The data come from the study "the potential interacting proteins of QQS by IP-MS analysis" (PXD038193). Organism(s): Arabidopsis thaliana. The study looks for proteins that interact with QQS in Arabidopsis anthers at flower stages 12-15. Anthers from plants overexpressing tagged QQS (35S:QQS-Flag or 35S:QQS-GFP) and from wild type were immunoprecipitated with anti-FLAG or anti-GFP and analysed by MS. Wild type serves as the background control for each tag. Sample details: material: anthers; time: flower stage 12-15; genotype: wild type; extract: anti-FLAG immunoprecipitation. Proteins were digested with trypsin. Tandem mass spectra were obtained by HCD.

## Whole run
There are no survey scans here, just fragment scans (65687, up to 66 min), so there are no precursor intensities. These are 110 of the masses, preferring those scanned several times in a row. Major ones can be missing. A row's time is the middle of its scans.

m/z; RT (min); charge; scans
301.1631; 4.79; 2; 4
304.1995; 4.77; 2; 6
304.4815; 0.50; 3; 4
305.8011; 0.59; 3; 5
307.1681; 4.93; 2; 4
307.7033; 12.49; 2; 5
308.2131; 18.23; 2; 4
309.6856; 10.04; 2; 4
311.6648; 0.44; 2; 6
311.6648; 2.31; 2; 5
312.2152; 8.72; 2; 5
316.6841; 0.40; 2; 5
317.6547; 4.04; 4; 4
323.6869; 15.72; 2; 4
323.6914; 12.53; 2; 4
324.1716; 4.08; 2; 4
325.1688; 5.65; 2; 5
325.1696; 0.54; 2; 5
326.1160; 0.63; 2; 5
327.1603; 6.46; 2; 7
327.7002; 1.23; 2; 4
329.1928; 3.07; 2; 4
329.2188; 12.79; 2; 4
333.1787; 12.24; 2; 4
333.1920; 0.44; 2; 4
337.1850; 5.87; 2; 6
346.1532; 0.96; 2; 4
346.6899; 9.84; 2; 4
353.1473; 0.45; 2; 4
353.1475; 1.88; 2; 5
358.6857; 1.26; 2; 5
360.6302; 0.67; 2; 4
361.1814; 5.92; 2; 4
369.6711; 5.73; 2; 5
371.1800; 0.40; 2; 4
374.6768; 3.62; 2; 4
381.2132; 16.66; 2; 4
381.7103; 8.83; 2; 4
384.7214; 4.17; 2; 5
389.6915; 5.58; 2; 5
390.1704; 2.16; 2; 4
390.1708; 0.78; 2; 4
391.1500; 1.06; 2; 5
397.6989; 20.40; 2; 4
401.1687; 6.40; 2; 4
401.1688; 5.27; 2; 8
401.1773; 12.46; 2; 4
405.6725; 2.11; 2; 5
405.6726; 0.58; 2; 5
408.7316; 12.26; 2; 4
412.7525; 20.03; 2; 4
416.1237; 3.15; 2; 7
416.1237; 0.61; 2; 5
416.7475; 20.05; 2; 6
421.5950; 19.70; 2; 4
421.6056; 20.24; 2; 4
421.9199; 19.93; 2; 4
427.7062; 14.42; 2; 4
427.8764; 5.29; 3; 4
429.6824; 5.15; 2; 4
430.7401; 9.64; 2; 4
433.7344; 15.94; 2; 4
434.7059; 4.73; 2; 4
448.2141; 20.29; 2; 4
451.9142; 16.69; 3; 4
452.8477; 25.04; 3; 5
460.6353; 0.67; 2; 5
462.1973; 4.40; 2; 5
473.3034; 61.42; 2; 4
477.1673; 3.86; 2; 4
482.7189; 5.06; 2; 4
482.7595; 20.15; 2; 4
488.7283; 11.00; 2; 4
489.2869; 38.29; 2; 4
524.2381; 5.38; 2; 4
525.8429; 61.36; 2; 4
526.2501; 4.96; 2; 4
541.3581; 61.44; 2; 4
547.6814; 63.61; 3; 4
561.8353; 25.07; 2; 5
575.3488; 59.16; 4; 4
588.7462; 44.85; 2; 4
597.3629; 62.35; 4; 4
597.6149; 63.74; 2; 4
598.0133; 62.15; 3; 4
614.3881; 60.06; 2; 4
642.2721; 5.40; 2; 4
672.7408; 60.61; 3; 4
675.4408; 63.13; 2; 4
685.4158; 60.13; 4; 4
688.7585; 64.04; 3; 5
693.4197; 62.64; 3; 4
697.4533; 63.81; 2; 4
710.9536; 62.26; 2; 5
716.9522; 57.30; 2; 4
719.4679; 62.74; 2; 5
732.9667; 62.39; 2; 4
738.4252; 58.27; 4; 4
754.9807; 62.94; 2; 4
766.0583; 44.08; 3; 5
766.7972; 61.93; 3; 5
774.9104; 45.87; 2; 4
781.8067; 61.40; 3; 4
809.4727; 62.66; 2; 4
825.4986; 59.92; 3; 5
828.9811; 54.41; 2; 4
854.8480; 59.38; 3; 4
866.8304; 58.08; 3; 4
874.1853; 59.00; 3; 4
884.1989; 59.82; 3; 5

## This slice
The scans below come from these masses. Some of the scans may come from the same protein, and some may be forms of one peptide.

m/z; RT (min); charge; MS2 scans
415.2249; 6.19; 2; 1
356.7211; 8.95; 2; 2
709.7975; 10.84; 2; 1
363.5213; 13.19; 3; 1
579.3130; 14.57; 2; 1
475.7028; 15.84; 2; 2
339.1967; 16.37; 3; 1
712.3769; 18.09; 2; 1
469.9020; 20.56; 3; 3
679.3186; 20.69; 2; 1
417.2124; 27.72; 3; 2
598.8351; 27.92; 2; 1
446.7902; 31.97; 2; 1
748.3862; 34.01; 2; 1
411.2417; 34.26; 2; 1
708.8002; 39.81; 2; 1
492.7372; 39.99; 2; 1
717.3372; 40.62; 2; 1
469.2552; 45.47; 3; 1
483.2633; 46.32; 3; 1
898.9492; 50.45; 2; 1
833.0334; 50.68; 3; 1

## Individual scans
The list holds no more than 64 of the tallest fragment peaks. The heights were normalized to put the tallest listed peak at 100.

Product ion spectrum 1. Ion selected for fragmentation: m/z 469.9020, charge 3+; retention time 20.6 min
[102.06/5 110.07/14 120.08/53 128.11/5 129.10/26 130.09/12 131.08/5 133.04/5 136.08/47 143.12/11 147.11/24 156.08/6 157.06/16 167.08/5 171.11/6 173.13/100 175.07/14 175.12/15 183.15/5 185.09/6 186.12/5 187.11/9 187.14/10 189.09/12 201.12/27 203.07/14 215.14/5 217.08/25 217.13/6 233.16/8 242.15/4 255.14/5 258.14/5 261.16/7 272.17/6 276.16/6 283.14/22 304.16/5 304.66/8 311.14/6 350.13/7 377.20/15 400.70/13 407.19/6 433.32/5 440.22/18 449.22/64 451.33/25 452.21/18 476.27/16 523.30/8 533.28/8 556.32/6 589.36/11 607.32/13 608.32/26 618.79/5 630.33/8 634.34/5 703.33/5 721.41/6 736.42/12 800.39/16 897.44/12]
First choice: SIYFPPSASSSHK, probability 85%; alternatively something else, probability 15%
Explained peaks: a2 = 173.13, y9^2+ = 449.22, immonium F = 120.08, immonium Y = 136.08, b2 = 201.12, y1-H2O = 129.10, y1 = 147.11, YF-CO internal = 283.14, y8 = 800.39, SS-H2O internal = 157.06, immonium H = 110.07, SS internal = 175.07, y8^2+ = 400.70, y9 = 897.44, y1-NH3 = 130.09, YF internal = 311.14, PS internal = 185.09, PS-H2O internal = 167.08, y7 = 703.33

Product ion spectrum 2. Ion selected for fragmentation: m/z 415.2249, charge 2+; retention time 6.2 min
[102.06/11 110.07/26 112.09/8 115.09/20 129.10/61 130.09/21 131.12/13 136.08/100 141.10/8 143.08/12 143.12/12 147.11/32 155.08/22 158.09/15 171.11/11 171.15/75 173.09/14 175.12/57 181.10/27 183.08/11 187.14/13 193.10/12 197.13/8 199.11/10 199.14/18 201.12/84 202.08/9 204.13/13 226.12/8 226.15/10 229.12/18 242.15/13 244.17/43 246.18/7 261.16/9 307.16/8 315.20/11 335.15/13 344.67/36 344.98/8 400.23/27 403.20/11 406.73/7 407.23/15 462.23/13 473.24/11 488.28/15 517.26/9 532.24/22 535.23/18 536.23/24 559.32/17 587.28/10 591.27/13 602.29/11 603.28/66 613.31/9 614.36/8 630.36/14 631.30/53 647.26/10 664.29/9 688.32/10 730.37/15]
First choice: VVNSDAPK, probability 98%
Explained peaks: a2 = 171.15, y1-H2O = 129.10, y6 = 631.30, y2 = 244.17, y1 = 147.11, y1-NH3 = 130.09, b2 = 199.14, y7 = 730.37, y3 = 315.20, y2-H2O = 226.15, y5 = 517.26

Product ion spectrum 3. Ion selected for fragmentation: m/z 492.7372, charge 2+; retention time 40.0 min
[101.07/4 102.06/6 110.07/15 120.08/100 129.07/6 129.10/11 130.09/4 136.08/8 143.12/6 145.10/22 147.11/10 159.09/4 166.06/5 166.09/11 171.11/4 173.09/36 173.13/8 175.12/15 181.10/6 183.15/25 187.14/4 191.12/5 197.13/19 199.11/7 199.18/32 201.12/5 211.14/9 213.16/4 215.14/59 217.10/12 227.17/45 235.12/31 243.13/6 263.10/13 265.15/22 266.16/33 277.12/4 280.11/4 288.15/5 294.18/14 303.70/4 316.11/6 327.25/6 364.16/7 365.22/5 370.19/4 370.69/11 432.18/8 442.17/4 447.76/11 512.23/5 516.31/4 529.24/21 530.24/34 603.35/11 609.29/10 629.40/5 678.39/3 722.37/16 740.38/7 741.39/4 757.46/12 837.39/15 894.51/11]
First choice: FDLDEAFK, probability 99%
Explained peaks: immonium F = 120.08, y6 = 722.37, y7 = 837.39, y2 = 294.18, b2 = 263.10, y1-H2O = 129.10, y1 = 147.11, y5 = 609.29, DEA internal = 316.11, immonium E = 102.06, y3 = 365.22, y1-NH3 = 130.09

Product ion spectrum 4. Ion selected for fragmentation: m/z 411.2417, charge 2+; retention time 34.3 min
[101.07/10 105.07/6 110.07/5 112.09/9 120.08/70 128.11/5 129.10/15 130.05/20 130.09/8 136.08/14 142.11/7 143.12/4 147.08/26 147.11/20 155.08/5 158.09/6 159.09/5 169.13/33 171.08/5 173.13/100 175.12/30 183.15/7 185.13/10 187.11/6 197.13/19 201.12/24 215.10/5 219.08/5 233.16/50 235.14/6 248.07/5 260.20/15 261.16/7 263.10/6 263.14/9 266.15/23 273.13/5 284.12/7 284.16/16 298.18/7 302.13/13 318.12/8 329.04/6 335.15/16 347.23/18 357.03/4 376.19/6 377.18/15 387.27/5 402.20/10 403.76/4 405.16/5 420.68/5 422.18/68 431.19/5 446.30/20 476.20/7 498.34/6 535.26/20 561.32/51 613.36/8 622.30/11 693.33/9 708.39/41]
First choice: LFDVSLK, probability 99%
Explained peaks: immonium F = 120.08, y5 = 561.32, a2 = 233.16, y6 = 708.39, y4 = 446.30, y1 = 147.11, y3 = 347.23, y1-H2O = 129.10, y2 = 260.20, DVS internal = 302.13, y1-NH3 = 130.09, DVS-H2O internal = 284.12, b2 = 261.16, b3 = 376.19

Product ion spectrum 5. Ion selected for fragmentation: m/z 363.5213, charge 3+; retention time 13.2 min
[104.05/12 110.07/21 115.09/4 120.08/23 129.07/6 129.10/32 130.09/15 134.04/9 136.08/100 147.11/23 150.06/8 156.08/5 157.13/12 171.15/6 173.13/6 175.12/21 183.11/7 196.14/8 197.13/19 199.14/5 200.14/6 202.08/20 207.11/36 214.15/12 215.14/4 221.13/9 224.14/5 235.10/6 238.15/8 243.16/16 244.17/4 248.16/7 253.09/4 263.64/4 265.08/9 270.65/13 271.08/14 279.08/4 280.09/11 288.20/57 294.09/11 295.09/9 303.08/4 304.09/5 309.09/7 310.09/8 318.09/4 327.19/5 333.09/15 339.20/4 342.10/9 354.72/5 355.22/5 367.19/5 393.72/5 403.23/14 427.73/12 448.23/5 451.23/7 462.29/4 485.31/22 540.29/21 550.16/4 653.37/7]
First choice: AYSNIHDLR, probability 99%
Explained peaks: immonium Y = 136.08, y2 = 288.20, a2 = 207.11, y4 = 540.29, y1 = 175.12, immonium H = 110.07, y3 = 403.23, y4^2+ = 270.65, y7^2+ = 427.73, y5 = 653.37, b2 = 235.10, y5^2+ = 327.19

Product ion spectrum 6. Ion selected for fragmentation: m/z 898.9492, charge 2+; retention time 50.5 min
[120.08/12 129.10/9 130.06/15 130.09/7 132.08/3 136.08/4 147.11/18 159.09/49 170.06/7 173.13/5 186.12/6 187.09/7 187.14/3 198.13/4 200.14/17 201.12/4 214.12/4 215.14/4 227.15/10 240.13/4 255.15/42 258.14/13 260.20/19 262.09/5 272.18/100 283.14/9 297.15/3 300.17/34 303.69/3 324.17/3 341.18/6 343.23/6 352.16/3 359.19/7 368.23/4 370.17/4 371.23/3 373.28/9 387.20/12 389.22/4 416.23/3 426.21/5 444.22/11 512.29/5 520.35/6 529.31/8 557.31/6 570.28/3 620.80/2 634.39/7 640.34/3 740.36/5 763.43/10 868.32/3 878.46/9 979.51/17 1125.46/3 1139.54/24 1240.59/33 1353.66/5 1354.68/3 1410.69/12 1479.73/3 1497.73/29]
First choice: WLSGLTC[+57.0215]TDENFIIK, probability 99%
Explained peaks: a2 = 272.18, immonium W = 159.09, b2 = 300.17, y10 = 1240.59, y13 = 1497.73, y9 = 1139.54, y2 = 260.20, y1 = 147.11, y8 = 979.51, LSG internal = 258.14, y12 = 1410.69, b3 = 387.20, immonium F = 120.08, b4 = 444.22, y6 = 763.43, y3 = 373.28, y1-H2O = 129.10, y7 = 878.46, a5 = 529.31, SGLT internal = 359.19, y1-NH3 = 130.09, y5 = 634.39, b5 = 557.31, y4 = 520.35, LS-CO internal = 173.13, b4-H2O = 426.21, y11 = 1353.66, TC[+57.0215] internal = 262.09, y13-H2O^2+ = 740.36, LS internal = 201.12, LSG-H2O internal = 240.13, LT internal = 215.14, LSGL internal = 371.23, a4 = 416.23, LT-CO internal = 187.14, y9^2+ = 570.28, b6-H2O = 640.34, y10^2+ = 620.80

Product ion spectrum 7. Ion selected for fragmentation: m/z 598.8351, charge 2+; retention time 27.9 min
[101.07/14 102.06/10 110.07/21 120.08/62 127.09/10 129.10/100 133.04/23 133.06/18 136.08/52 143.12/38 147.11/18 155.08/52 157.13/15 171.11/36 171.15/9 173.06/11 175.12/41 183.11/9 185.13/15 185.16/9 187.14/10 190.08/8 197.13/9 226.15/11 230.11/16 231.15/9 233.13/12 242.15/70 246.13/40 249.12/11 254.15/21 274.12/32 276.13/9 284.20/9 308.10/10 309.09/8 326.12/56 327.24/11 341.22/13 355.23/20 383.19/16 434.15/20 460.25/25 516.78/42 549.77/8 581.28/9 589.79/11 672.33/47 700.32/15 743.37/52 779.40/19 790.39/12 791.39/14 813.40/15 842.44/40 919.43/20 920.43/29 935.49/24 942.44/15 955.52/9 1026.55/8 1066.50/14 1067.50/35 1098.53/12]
First choice: GIALVAPDTSPR, probability 99%
Explained peaks: b3 = 242.15, y7 = 743.37, y6 = 672.33, y1 = 175.12, y8 = 842.44, a2 = 143.12, b2 = 171.11, y4 = 460.25, b4 = 355.23, VAPD internal = 383.19, a4 = 327.24, ALV internal = 284.20, y9 = 955.52, y10 = 1026.55

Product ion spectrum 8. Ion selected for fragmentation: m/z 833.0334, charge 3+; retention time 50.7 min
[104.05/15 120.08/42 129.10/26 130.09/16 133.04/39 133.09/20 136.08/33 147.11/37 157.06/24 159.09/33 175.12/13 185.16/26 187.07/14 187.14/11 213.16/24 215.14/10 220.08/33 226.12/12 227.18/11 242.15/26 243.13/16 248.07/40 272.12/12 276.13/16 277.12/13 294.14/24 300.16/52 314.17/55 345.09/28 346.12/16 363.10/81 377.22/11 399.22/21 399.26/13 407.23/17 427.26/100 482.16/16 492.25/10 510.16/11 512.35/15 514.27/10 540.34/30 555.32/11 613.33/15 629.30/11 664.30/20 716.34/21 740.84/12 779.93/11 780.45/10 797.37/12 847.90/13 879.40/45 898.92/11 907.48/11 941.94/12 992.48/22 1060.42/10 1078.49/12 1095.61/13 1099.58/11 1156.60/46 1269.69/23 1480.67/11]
First choice: GPAIC[+57.0215]SSEEELNSMIYSYQYR, probability 90%
Explained peaks: y6 = 879.40, immonium C(cam) = 133.04, immonium Y = 136.08, y7 = 992.48, y5 = 716.34, immonium M = 104.05, y1 = 175.12, b3 = 226.12, y4 = 629.30, b10 = 1060.42

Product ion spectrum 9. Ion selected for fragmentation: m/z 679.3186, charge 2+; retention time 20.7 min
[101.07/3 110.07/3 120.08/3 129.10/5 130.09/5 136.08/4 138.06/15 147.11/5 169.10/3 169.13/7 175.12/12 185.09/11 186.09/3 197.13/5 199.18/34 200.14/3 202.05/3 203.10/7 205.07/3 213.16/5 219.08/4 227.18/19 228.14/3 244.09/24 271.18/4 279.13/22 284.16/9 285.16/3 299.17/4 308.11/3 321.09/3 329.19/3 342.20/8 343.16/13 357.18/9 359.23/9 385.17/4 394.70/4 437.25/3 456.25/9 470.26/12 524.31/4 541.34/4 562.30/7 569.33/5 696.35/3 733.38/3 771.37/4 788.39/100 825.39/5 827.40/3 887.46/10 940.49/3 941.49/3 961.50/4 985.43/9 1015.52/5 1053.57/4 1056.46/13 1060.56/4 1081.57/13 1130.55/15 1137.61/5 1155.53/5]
First choice: TTVAC[+57.0215]EC[+57.0215]VYVR, probability 99%
Explained peaks: y8 = 1056.46, y1 = 175.12, b2-H2O = 185.09, b3-H2O = 284.16, y7 = 985.43, b2 = 203.10, y6 = 825.39, y9 = 1155.53, immonium Y = 136.08, y5 = 696.35, y3 = 437.25
Probably mixed in: GGAIVEVSSVNQAK, charge 2, m/z 679.87; its peaks: y1 = 147.11, b3 = 186.09, b4 = 299.17, y7 = 733.38, y9 = 961.50, y10 = 1060.56

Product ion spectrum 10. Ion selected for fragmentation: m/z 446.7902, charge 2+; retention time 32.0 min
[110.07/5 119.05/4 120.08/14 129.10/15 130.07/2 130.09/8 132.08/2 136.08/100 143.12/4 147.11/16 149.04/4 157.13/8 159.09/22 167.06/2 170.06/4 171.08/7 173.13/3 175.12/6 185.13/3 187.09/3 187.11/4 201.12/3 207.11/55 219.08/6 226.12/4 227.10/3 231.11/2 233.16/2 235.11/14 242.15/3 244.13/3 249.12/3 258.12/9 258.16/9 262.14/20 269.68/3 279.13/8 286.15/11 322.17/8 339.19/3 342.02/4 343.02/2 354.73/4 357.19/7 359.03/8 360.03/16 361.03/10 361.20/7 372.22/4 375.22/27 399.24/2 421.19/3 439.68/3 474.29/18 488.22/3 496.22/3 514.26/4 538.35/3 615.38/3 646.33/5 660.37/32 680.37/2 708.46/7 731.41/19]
First choice: ALGLHLLR, probability 80%; alternatively something else, probability 20%
Explained peaks: a2 = 157.13, y6 = 708.46, y1 = 175.12, immonium H = 110.07, y6^2+ = 354.73, y4 = 538.35, y4^2+ = 269.68, b2 = 185.13, b3 = 242.15

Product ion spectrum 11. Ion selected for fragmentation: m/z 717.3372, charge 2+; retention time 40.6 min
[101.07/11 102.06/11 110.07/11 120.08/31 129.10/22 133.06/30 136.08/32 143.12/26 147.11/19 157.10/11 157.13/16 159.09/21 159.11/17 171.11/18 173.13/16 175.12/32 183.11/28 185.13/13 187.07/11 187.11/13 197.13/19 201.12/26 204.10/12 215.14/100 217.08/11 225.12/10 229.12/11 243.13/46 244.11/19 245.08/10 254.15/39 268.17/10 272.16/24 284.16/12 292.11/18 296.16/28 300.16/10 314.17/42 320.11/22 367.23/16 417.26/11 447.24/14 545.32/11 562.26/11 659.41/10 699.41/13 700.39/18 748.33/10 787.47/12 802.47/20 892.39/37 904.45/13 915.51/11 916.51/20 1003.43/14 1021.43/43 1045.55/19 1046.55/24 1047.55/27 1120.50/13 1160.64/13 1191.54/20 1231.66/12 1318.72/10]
First choice: EIAVEGSWDNWK, probability 99%
Explained peaks: a2 = 215.14, b2 = 243.13, y8 = 1021.43, b3 = 314.17, y7 = 892.39, b3-H2O = 296.16, y1-H2O = 129.10, immonium W = 159.09, y10 = 1191.54, y1 = 147.11, y8-H2O = 1003.43, y3 = 447.24, y9 = 1120.50, y4 = 562.26, a1 = 102.06, b2-H2O = 225.12, AVE internal = 300.16, y5 = 748.33

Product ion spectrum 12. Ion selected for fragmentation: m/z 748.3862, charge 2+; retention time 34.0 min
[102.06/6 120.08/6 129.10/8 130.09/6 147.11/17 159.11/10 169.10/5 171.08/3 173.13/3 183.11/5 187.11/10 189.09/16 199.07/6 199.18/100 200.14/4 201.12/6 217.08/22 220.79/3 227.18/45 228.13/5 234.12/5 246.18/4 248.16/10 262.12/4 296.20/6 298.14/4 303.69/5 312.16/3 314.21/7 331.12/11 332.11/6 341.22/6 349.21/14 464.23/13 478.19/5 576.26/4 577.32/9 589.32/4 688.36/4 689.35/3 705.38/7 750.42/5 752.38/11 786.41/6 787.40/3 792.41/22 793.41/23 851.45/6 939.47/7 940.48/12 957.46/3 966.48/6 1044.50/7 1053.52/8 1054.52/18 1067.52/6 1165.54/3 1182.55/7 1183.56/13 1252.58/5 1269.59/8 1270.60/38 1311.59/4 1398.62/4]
First choice: LLSENFSQLDTTK, probability 99%
Explained peaks: a2 = 199.18, b2 = 227.18, y7 = 792.41, SE internal = 217.08, y1 = 147.11, SE-CO internal = 189.09, y3 = 349.21, y4 = 464.23, SEN internal = 331.12, y2 = 248.16, y5 = 577.32, y11 = 1269.59, y9 = 1053.52, y1-H2O = 129.10, y10 = 1182.55, b3 = 314.21, y8 = 939.47, y6 = 705.38, immonium F = 120.08, SE-H2O internal = 199.07, b3-H2O = 296.20, immonium E = 102.06, LS internal = 201.12, y1-NH3 = 130.09, NF-CO internal = 234.12, SENF internal = 478.19, LS-H2O internal = 183.11, y11-NH3 = 1252.58, y6-NH3 = 688.36, NF internal = 262.12, LS-CO internal = 173.13, y10-NH3 = 1165.54

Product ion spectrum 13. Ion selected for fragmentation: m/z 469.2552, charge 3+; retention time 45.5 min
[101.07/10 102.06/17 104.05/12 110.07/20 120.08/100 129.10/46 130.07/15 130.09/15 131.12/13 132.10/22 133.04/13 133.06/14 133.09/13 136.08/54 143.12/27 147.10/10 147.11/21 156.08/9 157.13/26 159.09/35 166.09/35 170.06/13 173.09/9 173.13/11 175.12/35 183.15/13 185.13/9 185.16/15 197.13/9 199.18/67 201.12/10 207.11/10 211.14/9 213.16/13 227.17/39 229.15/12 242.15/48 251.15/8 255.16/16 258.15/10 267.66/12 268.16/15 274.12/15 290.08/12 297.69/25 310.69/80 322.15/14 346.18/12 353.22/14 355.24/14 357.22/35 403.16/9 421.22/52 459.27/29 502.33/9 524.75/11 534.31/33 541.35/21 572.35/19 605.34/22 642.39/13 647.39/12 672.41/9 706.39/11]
First choice: LLLC[+57.0215]EATAIVM[+15.9949]R, probability 99%
Explained peaks: a2 = 199.18, y3 = 421.22, b2 = 227.17, y1 = 175.12, y3-CH4SO = 357.22, y4 = 534.31, y5 = 605.34, y5-CH4SO = 541.35, immonium E = 102.06, y2 = 322.15, immonium C(cam) = 133.04, y6-CH4SO = 642.39, y4^2+ = 267.66, immonium M = 104.05, y6 = 706.39, y9-H2O^2+ = 524.75, y2-CH4SO = 258.15, LC[+57.0215]E internal = 403.16

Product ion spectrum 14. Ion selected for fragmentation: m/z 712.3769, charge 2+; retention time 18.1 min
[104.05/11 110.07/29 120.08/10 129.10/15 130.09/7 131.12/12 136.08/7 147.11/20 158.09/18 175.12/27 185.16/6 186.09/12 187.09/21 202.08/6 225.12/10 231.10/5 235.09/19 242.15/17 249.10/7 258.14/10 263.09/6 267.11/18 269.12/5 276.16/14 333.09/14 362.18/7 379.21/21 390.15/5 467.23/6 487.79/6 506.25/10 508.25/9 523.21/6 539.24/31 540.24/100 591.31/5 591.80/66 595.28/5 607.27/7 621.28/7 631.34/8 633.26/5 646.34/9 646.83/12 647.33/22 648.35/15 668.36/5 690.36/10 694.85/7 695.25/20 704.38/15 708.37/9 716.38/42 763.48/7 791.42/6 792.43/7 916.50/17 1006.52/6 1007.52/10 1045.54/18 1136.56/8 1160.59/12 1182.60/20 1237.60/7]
First choice: IQHESIPLTEEK, probability 99%
Explained peaks: y10^2+ = 591.80, y6 = 716.38, immonium H = 110.07, b3 = 379.21, y1 = 147.11, y10 = 1182.60, y9 = 1045.54, HE internal = 267.11, y8 = 916.50, b2 = 242.15, y1-H2O = 129.10, y2 = 276.16, y11-H2O^2+ = 646.83, y2-H2O = 258.14, b2-NH3 = 225.12, y4 = 506.25, b6-H2O = 690.36, b6 = 708.37, b4 = 508.25, y1-NH3 = 130.09, HE-H2O internal = 249.10, b3-NH3 = 362.18, HESI internal = 467.23, b5 = 595.28, TE internal = 231.10

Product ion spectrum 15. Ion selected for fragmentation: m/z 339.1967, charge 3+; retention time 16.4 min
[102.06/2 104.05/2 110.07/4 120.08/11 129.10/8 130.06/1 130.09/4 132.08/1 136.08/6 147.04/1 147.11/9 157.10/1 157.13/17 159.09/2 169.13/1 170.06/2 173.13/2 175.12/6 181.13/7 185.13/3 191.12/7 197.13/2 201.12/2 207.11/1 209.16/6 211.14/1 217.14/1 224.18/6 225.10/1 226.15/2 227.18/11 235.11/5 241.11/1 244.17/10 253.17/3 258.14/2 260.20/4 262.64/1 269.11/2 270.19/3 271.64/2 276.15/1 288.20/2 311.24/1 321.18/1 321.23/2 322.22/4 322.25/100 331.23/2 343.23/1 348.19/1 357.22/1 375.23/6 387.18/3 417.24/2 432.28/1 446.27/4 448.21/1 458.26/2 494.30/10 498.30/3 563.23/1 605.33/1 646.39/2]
First choice: LRVELEEK, probability 90%
Explained peaks: y1 = 147.11, y1-H2O = 129.10, y1-NH3 = 130.09, b2-NH3 = 253.17, b4 = 498.30, b2 = 270.19, y3-H2O = 387.18, immonium E = 102.06, y2-H2O = 258.14, y2 = 276.15

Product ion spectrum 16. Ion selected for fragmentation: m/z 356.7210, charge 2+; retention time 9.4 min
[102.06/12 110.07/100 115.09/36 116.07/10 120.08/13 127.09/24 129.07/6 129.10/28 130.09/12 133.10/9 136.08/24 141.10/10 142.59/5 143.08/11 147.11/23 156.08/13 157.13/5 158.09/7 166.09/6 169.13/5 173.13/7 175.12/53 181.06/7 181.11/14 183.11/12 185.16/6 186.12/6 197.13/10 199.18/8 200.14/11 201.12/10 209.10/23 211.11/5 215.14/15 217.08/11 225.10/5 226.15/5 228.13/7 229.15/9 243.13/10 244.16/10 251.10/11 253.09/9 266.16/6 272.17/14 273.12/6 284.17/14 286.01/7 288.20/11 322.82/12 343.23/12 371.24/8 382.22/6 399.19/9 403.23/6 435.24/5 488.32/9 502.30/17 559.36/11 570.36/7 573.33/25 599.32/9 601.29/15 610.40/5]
First choice: AALNPVK, probability 75%; alternatively something else, probability 25%
Explained peaks: a2 = 115.09, y1-H2O = 129.10, y1 = 147.11, y3 = 343.23, y1-NH3 = 130.09, b2 = 143.08, y2-NH3 = 229.15, y5 = 570.36

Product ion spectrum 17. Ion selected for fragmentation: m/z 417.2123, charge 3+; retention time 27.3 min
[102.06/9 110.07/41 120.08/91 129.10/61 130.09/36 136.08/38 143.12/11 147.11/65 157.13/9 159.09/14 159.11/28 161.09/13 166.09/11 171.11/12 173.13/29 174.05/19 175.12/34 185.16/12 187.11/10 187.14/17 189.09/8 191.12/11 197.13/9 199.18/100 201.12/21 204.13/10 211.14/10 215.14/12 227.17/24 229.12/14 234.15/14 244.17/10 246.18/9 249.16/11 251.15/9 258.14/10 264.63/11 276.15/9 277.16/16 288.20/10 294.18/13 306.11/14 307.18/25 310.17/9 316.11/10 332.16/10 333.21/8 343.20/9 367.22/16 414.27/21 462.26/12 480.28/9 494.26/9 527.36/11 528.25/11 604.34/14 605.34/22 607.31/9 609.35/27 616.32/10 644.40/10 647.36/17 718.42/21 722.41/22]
Against scan 3, this peptide measures about 265.16 Da heavier. Shared peaks include that scan's y1 and y2. Shifted by that mass: scan 3's b2 to 528.25 (b4 here).
First choice: HKFDLDEAFK, probability 90%
Explained peaks: immonium F = 120.08, y1 = 147.11, y1-H2O = 129.10, immonium H = 110.07, y1-NH3 = 130.09, y2-NH3 = 277.16, y2 = 294.18, b4 = 528.25, b4^2+ = 264.63, DEA internal = 316.11, immonium E = 102.06, y4 = 494.26

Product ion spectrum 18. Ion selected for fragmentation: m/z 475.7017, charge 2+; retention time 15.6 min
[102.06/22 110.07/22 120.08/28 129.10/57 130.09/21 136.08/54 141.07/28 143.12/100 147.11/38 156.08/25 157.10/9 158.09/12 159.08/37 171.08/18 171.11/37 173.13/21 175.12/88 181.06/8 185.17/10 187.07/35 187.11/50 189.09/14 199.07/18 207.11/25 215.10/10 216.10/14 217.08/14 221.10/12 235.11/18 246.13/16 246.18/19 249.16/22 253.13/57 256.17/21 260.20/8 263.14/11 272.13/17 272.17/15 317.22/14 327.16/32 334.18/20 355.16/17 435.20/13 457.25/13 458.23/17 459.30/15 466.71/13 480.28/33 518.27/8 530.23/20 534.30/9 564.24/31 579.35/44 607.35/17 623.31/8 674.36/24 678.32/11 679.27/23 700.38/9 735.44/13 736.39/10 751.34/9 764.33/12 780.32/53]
First choice: GESFYNPH, probability 50%; alternatively something else, probability 50%
Explained peaks: y2 = 253.13, immonium Y = 136.08, a2 = 159.08, b2 = 187.07, immonium F = 120.08, y1 = 156.08, immonium H = 110.07, immonium E = 102.06, y4 = 530.23, y6 = 764.33

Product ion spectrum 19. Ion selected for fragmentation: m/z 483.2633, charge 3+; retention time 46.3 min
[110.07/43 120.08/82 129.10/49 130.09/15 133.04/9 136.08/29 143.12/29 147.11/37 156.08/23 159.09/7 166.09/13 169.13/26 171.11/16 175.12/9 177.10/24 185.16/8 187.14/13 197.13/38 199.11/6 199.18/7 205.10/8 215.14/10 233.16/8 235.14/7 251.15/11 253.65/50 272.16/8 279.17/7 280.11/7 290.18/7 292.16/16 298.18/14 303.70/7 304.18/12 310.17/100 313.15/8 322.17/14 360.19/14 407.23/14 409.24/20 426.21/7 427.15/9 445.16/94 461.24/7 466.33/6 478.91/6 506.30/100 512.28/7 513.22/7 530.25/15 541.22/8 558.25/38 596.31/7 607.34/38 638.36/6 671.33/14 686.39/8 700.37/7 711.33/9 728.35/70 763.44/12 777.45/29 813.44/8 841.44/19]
First choice: C[+57.0215]FHLLGITPVYK, probability 99%
Explained peaks: y2 = 310.17, y4 = 506.30, b3 = 445.16, immonium F = 120.08, b6 = 728.35, y4^2+ = 253.65, y1-H2O = 129.10, immonium H = 110.07, PV internal = 197.13, y5 = 607.34, b4 = 558.25, y1 = 147.11, immonium Y = 136.08, y7 = 777.45, LG-CO internal = 143.12, PV-CO internal = 169.13, y3 = 409.24, b7 = 841.44, LG internal = 171.11, y2-H2O = 292.16, a4 = 530.25, y1-NH3 = 130.09, PVY internal = 360.19, b5 = 671.33, TPV internal = 298.18, IT-CO internal = 187.14, y5^2+ = 304.18, HL internal = 251.15, IT internal = 215.14, b3-H2O = 427.15, a1 = 133.04, a7 = 813.44, TPVY internal = 461.24, a2 = 280.11, TP internal = 199.11

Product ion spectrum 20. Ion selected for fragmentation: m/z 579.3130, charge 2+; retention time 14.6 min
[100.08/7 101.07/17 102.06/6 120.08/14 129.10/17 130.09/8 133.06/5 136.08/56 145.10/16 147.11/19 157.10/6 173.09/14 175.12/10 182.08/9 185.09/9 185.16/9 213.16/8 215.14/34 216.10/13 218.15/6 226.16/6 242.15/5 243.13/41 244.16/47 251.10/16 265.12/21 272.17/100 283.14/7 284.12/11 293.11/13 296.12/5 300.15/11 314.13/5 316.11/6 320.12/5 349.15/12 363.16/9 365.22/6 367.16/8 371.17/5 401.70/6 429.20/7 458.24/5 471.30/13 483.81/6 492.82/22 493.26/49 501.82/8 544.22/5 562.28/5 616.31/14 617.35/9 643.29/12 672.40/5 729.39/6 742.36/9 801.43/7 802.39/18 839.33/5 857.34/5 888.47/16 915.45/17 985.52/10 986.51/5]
First choice: ATPSETEVVPK, probability 80%; alternatively something else, probability 20%
Explained peaks: y9^2+ = 493.26, y2 = 244.16, y1 = 147.11, y1-H2O = 129.10, a2 = 145.10, y8 = 888.47, b2 = 173.09, PSETEV internal = 643.29, y9 = 985.52, y1-NH3 = 130.09, y7 = 801.43, immonium E = 102.06, y2-H2O = 226.16, y6 = 672.40, PSE-H2O internal = 296.12, PSE internal = 314.13, a3 = 242.15

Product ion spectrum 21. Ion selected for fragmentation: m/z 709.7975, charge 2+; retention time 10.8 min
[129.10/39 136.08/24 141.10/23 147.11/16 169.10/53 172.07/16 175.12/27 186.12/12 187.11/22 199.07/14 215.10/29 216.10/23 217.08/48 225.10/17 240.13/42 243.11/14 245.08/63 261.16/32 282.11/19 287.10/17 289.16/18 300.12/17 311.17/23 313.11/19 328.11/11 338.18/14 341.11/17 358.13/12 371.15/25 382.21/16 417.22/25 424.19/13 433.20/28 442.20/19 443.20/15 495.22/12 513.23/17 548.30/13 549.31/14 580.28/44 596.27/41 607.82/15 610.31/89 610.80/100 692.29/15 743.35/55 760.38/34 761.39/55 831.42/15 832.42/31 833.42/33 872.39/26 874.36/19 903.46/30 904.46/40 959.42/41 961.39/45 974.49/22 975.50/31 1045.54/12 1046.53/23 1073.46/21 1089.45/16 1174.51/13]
First choice: DETNSEYYQNR, probability 99%
Explained peaks: b2 = 245.08, y5 = 743.35, a2 = 217.08, y4 = 580.28, y7 = 959.42, y1 = 175.12, y6 = 872.39, y3 = 417.22, immonium Y = 136.08, y8 = 1073.46, y2 = 289.16, y9 = 1174.51, b3-H2O = 328.11

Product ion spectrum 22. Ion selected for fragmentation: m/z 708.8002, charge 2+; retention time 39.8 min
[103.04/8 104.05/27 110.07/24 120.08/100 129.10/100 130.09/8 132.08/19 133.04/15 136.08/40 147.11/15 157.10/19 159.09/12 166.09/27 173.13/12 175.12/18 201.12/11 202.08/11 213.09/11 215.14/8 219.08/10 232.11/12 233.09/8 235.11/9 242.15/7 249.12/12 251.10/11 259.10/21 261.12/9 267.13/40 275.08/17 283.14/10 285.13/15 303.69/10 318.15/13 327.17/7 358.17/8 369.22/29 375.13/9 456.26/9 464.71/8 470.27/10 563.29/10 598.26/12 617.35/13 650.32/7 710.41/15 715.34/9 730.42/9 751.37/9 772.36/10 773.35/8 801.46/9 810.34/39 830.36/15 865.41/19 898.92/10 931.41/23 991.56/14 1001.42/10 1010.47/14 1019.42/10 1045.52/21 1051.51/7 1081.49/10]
First choice: HFSETLGC[+57.0215]SMTF, probability 99%
Explained peaks: immonium F = 120.08, y2 = 267.13, immonium M = 104.05, y1 = 166.09, immonium H = 110.07, b2 = 285.13, immonium C(cam) = 133.04, y2-H2O = 249.12, b9-H2O = 1001.42, b9 = 1019.42, b7 = 772.36, b6 = 715.34, b6^2+ = 358.17

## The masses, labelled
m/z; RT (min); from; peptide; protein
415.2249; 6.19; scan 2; VVNSDAPK; PPI1
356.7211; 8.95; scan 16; AALNPVK (uncertain); TASH3, if the peptide is right
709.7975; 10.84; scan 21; DETNSEYYQNR; PPI1
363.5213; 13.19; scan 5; AYSNIHDLR; PPI1
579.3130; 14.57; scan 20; ATPSETEVVPK (uncertain); PPI1, if the peptide is right
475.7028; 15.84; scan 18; GESFYNPH (only a guess); EMB1027, if the peptide is right
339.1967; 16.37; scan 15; LRVELEEK; EMB1027
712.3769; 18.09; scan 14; IQHESIPLTEEK; PPI1
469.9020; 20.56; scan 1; SIYFPPSASSSHK; SFGH
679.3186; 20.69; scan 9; TTVAC[+57.0215]EC[+57.0215]VYVR; TASH3
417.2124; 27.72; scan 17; HKFDLDEAFK; EMB1027
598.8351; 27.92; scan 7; GIALVAPDTSPR; SFGH
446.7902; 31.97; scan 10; ALGLHLLR (uncertain); EMB1027, if the peptide is right
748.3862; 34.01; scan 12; LLSENFSQLDTTK; SFGH
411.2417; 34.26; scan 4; LFDVSLK; EMB1027 (or a close relative)
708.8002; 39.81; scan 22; HFSETLGC[+57.0215]SMTF; SFGH
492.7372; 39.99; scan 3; FDLDEAFK; EMB1027
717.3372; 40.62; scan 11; EIAVEGSWDNWK; KINB2
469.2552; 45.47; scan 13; LLLC[+57.0215]EATAIVM[+15.9949]R; EMB1027 (or a close relative)
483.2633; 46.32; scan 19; C[+57.0215]FHLLGITPVYK; EMB1027 (or a close relative)
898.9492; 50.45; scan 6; WLSGLTC[+57.0215]TDENFIIK; SFGH
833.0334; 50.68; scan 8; GPAIC[+57.0215]SSEEELNSMIYSYQYR; PPI1

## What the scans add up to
- Scans 1, 6, 7, 12 and 22: 5 peptides of S-formylglutathione hydrolase (SFGH, Q8LAS8). These scans cover residues 23-47, 53-67, 78-89 and 133-145 of its 284 residues.
- Scans 2, 5, 8, 14 and 21: 5 peptides of Proton pump-interactor 1 (PPI1, O23144). These scans cover residues 57-64, 172-204, 296-304 and 308-318 of its 612 residues. Scan 20 may belong here too.
- Scans 3, 4, 13, 15, 17 and 19: 6 peptides of Arginine--tRNA ligase, chloroplastic/mitochondrial (EMB1027, O23247). These scans cover residues 70-76, 268-277, 316-323, 617-628 and 630-641 of its 642 residues. 3 of the peptides could also come from a close relative. Scans 10 and 18 may belong here too.